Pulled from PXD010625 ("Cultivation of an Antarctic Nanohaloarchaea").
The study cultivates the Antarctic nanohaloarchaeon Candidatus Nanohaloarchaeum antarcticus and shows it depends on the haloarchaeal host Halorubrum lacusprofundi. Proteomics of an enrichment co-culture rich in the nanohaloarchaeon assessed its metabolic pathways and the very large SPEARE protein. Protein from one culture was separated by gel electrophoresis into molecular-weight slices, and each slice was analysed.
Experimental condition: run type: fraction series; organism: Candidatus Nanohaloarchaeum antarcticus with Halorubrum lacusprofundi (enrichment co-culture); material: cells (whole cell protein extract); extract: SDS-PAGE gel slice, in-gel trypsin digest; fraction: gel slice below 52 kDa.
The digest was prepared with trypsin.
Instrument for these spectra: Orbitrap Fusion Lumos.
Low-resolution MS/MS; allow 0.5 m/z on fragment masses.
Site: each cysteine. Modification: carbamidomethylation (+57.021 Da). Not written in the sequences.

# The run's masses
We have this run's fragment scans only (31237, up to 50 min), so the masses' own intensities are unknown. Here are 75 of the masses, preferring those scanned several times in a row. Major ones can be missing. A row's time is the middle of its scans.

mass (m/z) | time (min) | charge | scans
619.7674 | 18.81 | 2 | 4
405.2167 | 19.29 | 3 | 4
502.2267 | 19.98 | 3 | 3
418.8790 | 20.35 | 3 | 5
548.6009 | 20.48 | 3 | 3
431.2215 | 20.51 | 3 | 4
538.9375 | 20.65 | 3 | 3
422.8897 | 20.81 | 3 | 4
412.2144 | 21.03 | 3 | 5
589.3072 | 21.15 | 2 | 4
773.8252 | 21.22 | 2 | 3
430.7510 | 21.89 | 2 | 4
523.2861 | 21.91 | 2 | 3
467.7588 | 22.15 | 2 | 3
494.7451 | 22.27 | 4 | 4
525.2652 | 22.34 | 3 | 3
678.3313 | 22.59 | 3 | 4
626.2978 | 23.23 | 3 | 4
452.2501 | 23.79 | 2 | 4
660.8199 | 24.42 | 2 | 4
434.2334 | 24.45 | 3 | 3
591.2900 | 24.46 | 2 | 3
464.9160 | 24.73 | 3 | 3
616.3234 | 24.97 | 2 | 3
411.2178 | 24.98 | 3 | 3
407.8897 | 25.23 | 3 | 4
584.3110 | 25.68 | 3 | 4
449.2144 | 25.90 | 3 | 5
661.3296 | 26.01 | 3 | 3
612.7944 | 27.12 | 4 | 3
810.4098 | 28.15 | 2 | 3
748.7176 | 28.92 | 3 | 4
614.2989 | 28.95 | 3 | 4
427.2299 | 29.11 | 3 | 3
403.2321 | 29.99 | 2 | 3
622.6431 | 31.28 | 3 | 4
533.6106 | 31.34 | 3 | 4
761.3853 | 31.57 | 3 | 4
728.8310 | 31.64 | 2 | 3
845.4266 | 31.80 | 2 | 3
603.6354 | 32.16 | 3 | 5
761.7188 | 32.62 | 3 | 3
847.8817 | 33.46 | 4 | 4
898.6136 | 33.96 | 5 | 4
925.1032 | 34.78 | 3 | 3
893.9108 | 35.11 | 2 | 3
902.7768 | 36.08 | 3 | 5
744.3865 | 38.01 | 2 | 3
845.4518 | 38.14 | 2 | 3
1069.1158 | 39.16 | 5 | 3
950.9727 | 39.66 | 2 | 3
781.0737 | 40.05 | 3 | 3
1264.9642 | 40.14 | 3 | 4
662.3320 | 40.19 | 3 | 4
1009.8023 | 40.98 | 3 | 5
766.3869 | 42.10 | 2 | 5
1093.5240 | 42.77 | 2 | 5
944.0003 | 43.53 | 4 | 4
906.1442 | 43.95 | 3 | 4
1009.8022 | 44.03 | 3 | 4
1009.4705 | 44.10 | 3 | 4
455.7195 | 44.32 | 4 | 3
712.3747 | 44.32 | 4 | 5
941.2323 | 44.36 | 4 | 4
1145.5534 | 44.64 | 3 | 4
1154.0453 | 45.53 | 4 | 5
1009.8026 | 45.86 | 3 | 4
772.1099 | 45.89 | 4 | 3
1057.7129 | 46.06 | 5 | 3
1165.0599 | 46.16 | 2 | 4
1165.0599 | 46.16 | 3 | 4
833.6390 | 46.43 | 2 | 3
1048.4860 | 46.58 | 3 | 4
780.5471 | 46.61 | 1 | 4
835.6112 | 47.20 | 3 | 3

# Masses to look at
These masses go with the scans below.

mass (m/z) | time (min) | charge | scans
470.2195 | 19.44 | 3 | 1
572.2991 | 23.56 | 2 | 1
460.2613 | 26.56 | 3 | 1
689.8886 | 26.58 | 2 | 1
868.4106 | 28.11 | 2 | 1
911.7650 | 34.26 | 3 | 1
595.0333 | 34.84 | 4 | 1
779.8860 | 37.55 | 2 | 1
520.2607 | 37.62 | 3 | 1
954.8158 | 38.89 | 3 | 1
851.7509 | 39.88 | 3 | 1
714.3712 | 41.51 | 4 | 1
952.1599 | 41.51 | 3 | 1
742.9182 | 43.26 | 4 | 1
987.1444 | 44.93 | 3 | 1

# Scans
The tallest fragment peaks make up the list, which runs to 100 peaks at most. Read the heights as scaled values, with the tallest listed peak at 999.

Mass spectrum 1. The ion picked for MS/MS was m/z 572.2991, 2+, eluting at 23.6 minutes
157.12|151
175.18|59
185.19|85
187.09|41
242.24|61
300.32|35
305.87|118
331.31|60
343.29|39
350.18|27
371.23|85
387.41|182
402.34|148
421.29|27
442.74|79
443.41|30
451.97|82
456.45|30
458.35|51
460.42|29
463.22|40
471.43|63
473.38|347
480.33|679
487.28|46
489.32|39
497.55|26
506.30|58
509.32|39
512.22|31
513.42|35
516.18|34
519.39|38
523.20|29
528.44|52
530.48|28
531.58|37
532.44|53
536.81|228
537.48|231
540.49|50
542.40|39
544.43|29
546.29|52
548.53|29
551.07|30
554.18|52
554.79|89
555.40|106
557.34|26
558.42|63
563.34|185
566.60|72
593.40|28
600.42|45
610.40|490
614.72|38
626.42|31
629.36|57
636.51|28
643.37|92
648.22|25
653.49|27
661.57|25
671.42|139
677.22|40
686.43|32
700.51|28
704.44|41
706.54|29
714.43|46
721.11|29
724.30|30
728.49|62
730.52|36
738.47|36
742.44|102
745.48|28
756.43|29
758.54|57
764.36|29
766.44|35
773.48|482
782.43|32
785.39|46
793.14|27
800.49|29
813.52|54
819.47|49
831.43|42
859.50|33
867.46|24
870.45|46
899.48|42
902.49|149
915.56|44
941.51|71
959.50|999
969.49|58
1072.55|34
Ranked matches:
  ALGEYHAAGVR | 99%
Ion assignments:
175.18 y1
331.31 y3
402.34 y4
473.38 y5
610.40 y6
305.87 y6++
773.48 y7
387.41 y7++
902.49 y8
451.97 y8++
959.50 y9
480.33 y9++
1072.55 y10
536.81 y10++
185.19 b2
242.24 b3
371.23 b4
671.42 b6
742.44 b7
813.52 b8
870.45 b9
969.49 b10
593.40 y6-NH3
756.43 y7-NH3
343.29 a4
643.37 a6
157.12 a2 or y1-H2O
563.34 precursor-H2O++

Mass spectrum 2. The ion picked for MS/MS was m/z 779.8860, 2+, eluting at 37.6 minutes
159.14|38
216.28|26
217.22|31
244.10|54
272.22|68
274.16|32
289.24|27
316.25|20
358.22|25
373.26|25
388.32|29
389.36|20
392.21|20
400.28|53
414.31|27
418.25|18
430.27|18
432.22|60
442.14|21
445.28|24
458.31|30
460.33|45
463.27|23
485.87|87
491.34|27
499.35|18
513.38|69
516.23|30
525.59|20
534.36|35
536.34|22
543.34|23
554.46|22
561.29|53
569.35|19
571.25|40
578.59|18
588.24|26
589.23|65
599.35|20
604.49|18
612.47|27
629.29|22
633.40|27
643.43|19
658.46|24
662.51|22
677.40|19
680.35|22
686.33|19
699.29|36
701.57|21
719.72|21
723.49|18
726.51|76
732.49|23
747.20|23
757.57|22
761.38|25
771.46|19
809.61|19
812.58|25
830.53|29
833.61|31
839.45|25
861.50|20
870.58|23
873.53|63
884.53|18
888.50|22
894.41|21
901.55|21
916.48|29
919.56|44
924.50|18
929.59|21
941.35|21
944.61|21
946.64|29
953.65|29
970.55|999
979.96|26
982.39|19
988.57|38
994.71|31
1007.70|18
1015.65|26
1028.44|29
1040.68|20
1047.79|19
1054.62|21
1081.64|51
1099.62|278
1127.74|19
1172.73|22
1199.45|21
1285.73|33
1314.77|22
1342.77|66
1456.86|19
Ranked matches:
  SEGWEPFNVLQPR | 99%
Ion assignments:
272.22 y2
400.28 y3
513.38 y4
612.47 y5
726.51 y6
873.53 y7
970.55 y8
485.87 y8++
1099.62 y9
1285.73 y10
1342.77 y11
217.22 b2
274.16 b3
460.33 b4
589.23 b5
686.33 b6
953.65 y8-NH3
1081.64 y9-H2O
442.14 b4-H2O
571.25 b5-H2O
1028.44 b9-H2O
432.22 a4
561.29 a5
159.14 immonium W

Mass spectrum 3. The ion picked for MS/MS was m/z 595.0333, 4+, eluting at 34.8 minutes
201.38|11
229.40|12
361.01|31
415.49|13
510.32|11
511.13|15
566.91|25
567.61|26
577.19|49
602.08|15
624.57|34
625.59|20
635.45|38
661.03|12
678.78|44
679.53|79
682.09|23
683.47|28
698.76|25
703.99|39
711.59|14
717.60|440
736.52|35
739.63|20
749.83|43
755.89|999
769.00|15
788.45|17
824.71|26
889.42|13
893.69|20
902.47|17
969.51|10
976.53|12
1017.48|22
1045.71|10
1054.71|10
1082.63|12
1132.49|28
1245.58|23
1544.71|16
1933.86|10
Ranked matches:
  IDDMVRGLDDDILADEMERR | 99%
Ion assignments:
361.01 y5++
566.91 y9++
624.57 y10++
682.09 y11++
824.71 y14++
1017.48 y17++
678.78 y17+++
1245.58 b11
736.52 b13++

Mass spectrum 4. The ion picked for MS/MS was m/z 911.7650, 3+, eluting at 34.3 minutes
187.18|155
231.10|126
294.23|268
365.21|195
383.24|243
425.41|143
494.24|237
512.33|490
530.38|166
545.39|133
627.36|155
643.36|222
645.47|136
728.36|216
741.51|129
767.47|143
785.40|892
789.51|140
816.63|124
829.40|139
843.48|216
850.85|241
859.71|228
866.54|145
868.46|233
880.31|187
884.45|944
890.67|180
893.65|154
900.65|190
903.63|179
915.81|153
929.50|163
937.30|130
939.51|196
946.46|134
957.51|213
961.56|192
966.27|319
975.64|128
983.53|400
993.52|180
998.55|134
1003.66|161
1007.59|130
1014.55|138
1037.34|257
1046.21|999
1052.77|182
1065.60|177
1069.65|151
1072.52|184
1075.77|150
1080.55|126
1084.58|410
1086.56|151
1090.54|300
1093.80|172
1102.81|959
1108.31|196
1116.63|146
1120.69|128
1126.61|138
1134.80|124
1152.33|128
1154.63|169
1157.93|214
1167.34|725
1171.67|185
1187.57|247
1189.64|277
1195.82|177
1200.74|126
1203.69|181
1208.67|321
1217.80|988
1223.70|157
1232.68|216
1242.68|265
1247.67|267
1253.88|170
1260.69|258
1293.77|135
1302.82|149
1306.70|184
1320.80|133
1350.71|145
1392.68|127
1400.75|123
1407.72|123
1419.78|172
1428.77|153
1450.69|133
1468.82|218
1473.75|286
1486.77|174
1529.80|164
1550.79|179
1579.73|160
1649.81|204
Ranked matches:
  EGITEICTERAPEYTVVGTDSMFK | 99%
Ion assignments:
294.23 y2
425.41 y3
512.33 y4
627.36 y5
728.36 y6
785.40 y7
884.45 y8
983.53 y9
1084.58 y10
1247.67 y11
1473.75 y13
966.27 y17++
1046.21 y18++
1102.81 y19++
1167.34 y20++
1217.80 y21++
1302.82 y23++
187.18 b2
530.38 b5
643.36 b6
1189.64 b10
1260.69 b11
1486.77 b13
1649.81 b14
1003.66 b18++
1208.67 y21-H2O++
383.24 b4-H2O
1232.68 a11

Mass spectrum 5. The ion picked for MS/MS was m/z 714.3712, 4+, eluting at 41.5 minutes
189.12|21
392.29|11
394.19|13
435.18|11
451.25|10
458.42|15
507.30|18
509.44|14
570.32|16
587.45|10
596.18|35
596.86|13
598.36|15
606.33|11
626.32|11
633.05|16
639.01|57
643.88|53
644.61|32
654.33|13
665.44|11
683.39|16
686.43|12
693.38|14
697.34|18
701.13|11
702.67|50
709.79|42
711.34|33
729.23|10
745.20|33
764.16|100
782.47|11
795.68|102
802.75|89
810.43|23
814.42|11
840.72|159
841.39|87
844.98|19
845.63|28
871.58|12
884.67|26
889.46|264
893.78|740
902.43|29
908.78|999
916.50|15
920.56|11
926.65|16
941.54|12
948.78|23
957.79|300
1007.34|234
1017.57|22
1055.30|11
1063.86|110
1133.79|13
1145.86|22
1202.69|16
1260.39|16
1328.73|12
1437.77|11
Ranked matches:
  MGFDDYLVKPVTSDTLRETVEGLLR | 99%
Ion assignments:
643.88 y11++
745.20 y13++
795.68 y14++
893.78 y16++
596.18 y16+++
957.79 y17++
639.01 y17+++
1007.34 y18++
1063.86 y19++
764.16 y20+++
840.72 y22+++
889.46 y23+++
908.78 y24+++
189.12 b2
884.67 y16-H2O++
948.78 y17-H2O++
711.34 b6-H2O

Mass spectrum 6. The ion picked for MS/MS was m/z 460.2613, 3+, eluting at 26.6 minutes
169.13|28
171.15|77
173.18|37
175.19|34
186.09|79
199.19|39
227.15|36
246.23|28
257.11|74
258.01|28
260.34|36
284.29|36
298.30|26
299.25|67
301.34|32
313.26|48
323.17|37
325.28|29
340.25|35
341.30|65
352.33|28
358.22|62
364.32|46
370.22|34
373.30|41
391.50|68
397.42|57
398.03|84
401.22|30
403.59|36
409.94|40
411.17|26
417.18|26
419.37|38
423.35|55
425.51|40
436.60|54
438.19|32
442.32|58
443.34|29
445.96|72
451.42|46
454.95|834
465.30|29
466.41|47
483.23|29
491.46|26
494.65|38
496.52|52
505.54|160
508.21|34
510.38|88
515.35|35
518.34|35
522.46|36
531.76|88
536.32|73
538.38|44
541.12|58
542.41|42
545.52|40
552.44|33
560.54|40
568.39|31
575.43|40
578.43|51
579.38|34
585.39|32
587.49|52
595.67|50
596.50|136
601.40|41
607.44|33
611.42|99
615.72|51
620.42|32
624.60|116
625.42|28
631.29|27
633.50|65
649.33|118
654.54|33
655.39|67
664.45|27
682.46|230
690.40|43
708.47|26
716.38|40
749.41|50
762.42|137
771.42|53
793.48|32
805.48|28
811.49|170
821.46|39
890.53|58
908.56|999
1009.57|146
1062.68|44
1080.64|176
Ranked matches:
  LGQATPEATHLIK | 99%
Ion assignments:
373.30 y3
510.38 y4
611.42 y5
682.46 y6
811.49 y7
908.56 y8
454.95 y8++
1009.57 y9
505.54 y9++
1080.64 y10
171.15 b2
299.25 b3
370.22 b4
568.39 b6
531.76 y10-H2O++
624.60 y12-H2O++

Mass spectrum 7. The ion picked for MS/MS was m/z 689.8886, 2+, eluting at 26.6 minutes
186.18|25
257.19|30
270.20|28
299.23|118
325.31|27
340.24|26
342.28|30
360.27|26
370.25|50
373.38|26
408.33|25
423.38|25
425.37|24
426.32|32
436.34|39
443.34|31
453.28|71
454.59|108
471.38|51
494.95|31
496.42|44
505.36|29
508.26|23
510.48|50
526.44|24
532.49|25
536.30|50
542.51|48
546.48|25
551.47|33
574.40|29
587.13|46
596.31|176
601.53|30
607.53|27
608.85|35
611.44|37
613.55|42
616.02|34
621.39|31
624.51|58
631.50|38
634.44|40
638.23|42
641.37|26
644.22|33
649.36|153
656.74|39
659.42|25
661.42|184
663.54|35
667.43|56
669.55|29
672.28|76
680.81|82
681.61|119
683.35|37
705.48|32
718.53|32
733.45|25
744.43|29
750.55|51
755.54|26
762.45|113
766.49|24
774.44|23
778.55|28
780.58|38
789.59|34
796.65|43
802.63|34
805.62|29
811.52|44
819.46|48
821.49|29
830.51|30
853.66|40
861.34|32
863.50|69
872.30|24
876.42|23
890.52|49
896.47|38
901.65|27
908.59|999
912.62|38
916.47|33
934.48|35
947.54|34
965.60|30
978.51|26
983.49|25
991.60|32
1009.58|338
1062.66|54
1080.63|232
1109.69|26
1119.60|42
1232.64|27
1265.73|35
The same neutral mass as scan 6, in a different charge state and at about the same time. The peaks in common include that scan's y3, y4, y5, y7, y8, y8++, y9 and y10.
Ranked matches:
  LGQATPEATHLIK | 99%
Ion assignments:
373.38 y3
510.48 y4
611.44 y5
811.52 y7
908.59 y8
454.59 y8++
1009.58 y9
1080.63 y10
1265.73 y12
299.23 b3
370.25 b4
471.38 b5
1119.60 b11
1232.64 b12
890.52 y8-H2O
991.60 y9-H2O
1062.66 y10-H2O
453.28 b5-H2O
342.28 a4
443.34 a5
596.31 y11-H2O++ or y11-NH3++
680.81 precursor-H2O++

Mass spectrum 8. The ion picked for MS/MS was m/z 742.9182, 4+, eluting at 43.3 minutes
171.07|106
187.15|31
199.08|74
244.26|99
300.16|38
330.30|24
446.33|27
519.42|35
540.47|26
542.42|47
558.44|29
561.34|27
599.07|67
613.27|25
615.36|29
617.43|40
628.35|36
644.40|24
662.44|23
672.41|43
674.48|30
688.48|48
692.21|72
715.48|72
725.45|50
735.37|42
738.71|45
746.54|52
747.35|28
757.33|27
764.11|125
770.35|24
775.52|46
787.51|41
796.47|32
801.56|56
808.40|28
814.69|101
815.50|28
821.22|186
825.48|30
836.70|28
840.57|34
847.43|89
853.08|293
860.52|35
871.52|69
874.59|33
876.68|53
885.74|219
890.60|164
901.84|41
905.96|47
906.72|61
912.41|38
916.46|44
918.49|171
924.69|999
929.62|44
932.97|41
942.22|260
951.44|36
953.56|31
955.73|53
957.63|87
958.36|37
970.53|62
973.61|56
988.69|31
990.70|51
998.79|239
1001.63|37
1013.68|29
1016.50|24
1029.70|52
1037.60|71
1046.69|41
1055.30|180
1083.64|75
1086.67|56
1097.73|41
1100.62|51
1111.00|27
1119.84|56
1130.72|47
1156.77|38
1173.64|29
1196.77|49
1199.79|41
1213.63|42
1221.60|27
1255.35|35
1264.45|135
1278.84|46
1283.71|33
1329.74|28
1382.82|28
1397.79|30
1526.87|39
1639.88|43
Ranked matches:
  VVTLDGFKLLLENGSWLLVRPSGTEPK | 99%
Ion assignments:
244.26 y2
187.15 y3++
715.48 y7
871.52 y8
970.53 y9
1083.64 y10
1196.77 y11
1382.82 y12
1526.87 y14
764.11 y14++
821.22 y15++
885.74 y16++
942.22 y17++
998.79 y18++
1055.30 y19++
814.69 y22+++
1278.84 y23++
853.08 y23+++
890.60 y24+++
957.63 y26+++
199.08 b2
300.16 b3
860.52 b8
973.61 b9
1086.67 b10
1199.79 b11
953.56 y9-NH3
171.07 a2
918.49 y25-H2O+++ or y25-NH3+++

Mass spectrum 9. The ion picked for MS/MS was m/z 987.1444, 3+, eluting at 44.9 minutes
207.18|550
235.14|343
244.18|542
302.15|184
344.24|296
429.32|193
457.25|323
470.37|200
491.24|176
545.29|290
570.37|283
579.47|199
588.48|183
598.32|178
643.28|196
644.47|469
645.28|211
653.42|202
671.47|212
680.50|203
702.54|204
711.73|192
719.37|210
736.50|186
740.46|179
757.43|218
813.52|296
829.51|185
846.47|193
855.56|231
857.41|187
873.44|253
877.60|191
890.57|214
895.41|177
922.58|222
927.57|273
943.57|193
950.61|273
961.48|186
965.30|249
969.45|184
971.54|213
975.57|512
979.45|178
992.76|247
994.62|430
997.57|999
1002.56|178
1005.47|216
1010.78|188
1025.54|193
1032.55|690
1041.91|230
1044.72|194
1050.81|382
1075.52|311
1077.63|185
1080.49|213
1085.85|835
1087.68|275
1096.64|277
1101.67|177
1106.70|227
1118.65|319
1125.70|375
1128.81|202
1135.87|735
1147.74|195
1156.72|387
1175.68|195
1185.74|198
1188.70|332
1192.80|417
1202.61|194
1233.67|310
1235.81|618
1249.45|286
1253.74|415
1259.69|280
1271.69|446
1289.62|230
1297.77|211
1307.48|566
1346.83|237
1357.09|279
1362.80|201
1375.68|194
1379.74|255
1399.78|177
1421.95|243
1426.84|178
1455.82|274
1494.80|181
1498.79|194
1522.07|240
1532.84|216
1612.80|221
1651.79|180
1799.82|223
Ranked matches:
  SFIDGEVEDIGQHWIDGTFPMDLIPK | 95%
Ion assignments:
244.18 y2
470.37 y4
813.52 y7
1118.65 y10
1233.67 y11
1346.83 y12
1532.84 y13
1106.70 y19++
1249.45 y22++
235.14 b2
943.57 y8-NH3
1297.77 y23-H2O++
207.18 a2

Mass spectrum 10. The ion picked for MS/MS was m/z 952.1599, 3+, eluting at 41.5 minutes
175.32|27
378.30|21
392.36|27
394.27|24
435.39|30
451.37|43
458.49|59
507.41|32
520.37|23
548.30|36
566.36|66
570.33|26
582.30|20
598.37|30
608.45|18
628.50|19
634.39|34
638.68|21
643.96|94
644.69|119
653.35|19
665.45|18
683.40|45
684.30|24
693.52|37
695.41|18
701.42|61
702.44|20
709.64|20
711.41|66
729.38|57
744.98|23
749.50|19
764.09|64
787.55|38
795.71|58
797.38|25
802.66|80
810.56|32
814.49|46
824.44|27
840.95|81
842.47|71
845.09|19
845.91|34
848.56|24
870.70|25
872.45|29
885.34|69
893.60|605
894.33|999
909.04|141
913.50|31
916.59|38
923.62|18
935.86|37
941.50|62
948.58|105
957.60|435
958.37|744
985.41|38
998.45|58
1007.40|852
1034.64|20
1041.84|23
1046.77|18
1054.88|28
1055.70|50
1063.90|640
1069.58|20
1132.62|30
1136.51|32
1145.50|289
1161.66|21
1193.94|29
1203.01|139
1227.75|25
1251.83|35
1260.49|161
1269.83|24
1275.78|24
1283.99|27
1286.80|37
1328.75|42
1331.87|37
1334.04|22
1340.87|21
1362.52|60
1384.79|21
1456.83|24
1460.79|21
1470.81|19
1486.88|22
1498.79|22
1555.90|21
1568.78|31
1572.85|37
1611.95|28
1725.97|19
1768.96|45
Same neutral mass as scan 5, at another charge and at about the same time. Shared peaks include that scan's y11++, y13++, y14++, y16++, y17++, y18++ and y19++.
Ranked matches:
  MGFDDYLVKPVTSDTLRETVEGLLR | 99%
Ion assignments:
175.32 y1
458.49 y4
787.55 y7
916.59 y8
1286.80 y11
643.96 y11++
744.98 y13++
795.71 y14++
893.60 y16++
957.60 y17++
1007.40 y18++
1063.90 y19++
1145.50 y20++
1203.01 y21++
1260.49 y22++
1334.04 y23++
1362.52 y24++
451.37 b4
566.36 b5
729.38 b6
842.47 b7
941.50 b8
1069.58 b9
1568.78 b14
1034.64 b18++
1227.75 b22++
1340.87 b24++
1269.83 y11-NH3
948.58 y17-H2O++
548.30 b5-H2O
711.41 b6-H2O
824.44 b7-H2O

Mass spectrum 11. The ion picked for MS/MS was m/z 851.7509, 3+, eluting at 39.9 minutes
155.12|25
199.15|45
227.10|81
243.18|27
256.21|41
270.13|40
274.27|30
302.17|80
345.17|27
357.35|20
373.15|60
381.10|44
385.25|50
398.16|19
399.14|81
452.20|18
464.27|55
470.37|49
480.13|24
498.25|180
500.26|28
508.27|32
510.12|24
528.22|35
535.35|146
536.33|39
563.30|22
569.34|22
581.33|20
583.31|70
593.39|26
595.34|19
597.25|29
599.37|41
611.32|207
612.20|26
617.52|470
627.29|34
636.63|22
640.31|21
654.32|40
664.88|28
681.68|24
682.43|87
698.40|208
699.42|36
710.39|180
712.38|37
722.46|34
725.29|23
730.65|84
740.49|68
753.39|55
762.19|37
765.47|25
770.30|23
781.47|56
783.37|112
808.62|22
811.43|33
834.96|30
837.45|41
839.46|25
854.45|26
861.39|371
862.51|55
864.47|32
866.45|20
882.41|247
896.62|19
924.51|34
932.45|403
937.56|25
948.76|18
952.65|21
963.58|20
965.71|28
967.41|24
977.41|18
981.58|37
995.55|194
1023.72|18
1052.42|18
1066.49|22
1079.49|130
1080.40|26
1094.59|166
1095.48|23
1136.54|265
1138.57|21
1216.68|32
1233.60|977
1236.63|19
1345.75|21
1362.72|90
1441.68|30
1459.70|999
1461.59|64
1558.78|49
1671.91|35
Ranked matches:
  AALEPGDEVLVPEPGFAYYAMSAR | 99%
Ion assignments:
535.35 y5
698.40 y6
861.39 y7
932.45 y8
1079.49 y9
1136.54 y10
1233.60 y11
617.52 y11++
1362.72 y12
1459.70 y13
730.65 y13++
1558.78 y14
1671.91 y15
256.21 b3
385.25 b4
654.32 b7
783.37 b8
882.41 b9
995.55 b10
498.25 b10++
1094.59 b11
811.43 b16++
1441.68 y13-H2O
864.47 b9-H2O
854.45 a9
536.33 y5 isotope
699.42 y6 isotope
862.51 y7 isotope
1080.40 y9 isotope
1095.48 b11 isotope

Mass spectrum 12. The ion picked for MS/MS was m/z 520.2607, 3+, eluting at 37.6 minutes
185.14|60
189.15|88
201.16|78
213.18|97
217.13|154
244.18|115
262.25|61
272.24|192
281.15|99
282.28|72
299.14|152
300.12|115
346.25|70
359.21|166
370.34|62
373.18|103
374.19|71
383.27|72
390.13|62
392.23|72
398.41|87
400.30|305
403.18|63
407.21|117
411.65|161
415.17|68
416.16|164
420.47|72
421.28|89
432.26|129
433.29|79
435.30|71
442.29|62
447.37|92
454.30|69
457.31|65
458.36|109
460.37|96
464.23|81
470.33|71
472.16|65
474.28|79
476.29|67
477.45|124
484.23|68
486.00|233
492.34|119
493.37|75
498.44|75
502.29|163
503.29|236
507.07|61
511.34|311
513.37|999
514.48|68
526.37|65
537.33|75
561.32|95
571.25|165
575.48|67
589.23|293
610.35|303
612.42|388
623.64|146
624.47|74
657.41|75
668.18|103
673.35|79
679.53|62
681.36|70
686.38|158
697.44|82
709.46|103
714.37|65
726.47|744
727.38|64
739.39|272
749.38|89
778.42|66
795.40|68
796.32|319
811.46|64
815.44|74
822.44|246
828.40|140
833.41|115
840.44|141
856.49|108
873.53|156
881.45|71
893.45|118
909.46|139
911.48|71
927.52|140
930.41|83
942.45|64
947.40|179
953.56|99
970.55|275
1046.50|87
Same neutral mass as scan 2, in a different charge state and at about the same time. Recurring here: that scan's y2, y3, y4, y5, y6, y7, y8 and y8++.
Ranked matches:
  SEGWEPFNVLQPR | 99%
Ion assignments:
272.24 y2
400.30 y3
513.37 y4
612.42 y5
726.47 y6
873.53 y7
970.55 y8
486.00 y8++
217.13 b2
460.37 b4
589.23 b5
686.38 b6
833.41 b7
947.40 b8
474.28 b8++
1046.50 b9
383.27 y3-NH3
709.46 y6-NH3
856.49 y7-NH3
953.56 y8-NH3
442.29 b4-H2O
189.15 a2
432.26 a4
514.48 y4 isotope

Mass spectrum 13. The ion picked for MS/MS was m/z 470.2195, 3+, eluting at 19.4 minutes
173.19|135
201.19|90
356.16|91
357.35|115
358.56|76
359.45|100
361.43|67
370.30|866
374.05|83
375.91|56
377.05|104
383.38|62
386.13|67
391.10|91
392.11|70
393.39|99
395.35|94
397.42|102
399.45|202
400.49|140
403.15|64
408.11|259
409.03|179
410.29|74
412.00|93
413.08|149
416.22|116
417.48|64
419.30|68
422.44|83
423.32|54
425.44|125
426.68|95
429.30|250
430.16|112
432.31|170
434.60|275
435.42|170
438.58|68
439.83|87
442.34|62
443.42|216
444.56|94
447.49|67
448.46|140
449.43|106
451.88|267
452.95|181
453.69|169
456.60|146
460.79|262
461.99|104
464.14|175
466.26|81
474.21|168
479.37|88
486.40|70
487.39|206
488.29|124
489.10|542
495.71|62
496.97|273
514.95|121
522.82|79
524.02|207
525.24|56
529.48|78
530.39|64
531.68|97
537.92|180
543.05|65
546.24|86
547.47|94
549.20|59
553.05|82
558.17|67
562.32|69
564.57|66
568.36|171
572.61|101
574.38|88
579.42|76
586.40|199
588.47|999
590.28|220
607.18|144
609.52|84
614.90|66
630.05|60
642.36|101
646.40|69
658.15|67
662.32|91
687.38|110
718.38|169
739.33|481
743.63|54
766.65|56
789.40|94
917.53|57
Ranked matches: no peptide assigned

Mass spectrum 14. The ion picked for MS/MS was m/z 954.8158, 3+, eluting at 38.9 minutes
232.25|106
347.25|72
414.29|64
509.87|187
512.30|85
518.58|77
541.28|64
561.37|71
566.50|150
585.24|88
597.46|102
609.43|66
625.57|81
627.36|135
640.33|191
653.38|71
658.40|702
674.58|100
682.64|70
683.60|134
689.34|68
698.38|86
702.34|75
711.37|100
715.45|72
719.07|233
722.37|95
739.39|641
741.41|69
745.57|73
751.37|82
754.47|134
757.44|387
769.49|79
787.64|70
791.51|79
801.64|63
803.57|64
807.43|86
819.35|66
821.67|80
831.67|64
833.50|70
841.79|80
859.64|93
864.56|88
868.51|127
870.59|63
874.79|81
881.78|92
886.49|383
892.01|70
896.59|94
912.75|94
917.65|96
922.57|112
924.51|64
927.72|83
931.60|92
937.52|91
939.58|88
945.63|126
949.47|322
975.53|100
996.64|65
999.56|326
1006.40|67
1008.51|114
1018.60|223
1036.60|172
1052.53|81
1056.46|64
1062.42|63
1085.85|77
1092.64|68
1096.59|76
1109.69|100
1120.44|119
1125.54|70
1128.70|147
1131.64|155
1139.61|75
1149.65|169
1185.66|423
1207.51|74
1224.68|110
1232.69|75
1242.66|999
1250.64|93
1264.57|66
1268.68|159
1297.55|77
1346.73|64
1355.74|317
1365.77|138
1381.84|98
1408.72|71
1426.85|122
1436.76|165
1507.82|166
Ranked matches:
  NLHCDVPISITDAALGGELEVPTLDGR | 99%
Ion assignments:
232.25 y2
561.37 y5
658.40 y6
757.44 y7
886.49 y8
999.56 y9
1128.70 y10
1185.66 y11
1242.66 y12
1355.74 y13
1426.85 y14
640.33 b5
739.39 b6
949.47 b8
1036.60 b9
1149.65 b10
1250.64 b11
683.60 b12++
1436.76 b13
719.07 b13++
1507.82 b14
754.47 b14++
1224.68 y12-H2O
722.37 b6-NH3
819.35 b7-NH3
931.60 b8-H2O
1018.60 b9-H2O
1131.64 b10-H2O
1232.69 b11-H2O
745.57 b14-H2O++
711.37 a6
1008.51 a9
1365.77 b12 or y26-H2O++

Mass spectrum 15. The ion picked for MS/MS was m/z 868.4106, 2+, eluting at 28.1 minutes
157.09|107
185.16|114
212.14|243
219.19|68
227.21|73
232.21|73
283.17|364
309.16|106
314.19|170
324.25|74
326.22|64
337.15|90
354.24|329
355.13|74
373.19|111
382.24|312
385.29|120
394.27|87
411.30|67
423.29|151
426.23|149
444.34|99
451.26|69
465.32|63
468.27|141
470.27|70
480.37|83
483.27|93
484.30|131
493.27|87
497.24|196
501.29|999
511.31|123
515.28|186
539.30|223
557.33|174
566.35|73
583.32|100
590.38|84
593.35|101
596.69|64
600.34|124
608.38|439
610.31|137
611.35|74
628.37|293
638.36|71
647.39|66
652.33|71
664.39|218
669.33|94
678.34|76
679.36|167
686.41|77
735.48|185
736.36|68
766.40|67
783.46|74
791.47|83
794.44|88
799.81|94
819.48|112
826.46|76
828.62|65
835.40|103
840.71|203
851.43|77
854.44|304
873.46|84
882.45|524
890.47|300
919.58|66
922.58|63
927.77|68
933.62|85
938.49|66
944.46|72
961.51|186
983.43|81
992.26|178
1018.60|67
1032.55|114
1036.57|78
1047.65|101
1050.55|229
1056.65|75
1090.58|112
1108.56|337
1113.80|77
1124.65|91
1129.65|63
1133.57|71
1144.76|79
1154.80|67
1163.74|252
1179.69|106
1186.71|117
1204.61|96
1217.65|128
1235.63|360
Ranked matches:
  AIEAGDAPEPVGQPNAAE | 99%
Ion assignments:
219.19 y2
501.29 y5
686.41 y7
882.45 y9
1108.56 y11
1179.69 y12
185.16 b2
314.19 b3
385.29 b4
557.33 b6
628.37 b7
854.44 b9
1050.55 b11
1235.63 b13
483.27 y5-H2O
669.33 y7-NH3
539.30 b6-H2O
610.31 b7-H2O
1032.55 b11-H2O
1217.65 b13-H2O
157.09 a2
600.34 a7
826.46 a9

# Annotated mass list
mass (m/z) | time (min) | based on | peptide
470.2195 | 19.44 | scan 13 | unlabelled
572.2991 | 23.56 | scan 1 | ALGEYHAAGVR
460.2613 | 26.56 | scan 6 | LGQATPEATHLIK
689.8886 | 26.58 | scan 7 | LGQATPEATHLIK
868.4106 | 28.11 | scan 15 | AIEAGDAPEPVGQPNAAE
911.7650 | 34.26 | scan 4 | EGITEICTERAPEYTVVGTDSMFK
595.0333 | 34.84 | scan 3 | IDDMVRGLDDDILADEMERR
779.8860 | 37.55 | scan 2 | SEGWEPFNVLQPR
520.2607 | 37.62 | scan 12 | SEGWEPFNVLQPR
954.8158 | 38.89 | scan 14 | NLHCDVPISITDAALGGELEVPTLDGR
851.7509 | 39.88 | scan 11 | AALEPGDEVLVPEPGFAYYAMSAR
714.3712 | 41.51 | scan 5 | MGFDDYLVKPVTSDTLRETVEGLLR
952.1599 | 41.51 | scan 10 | MGFDDYLVKPVTSDTLRETVEGLLR
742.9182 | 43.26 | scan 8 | VVTLDGFKLLLENGSWLLVRPSGTEPK
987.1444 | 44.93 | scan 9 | SFIDGEVEDIGQHWIDGTFPMDLIPK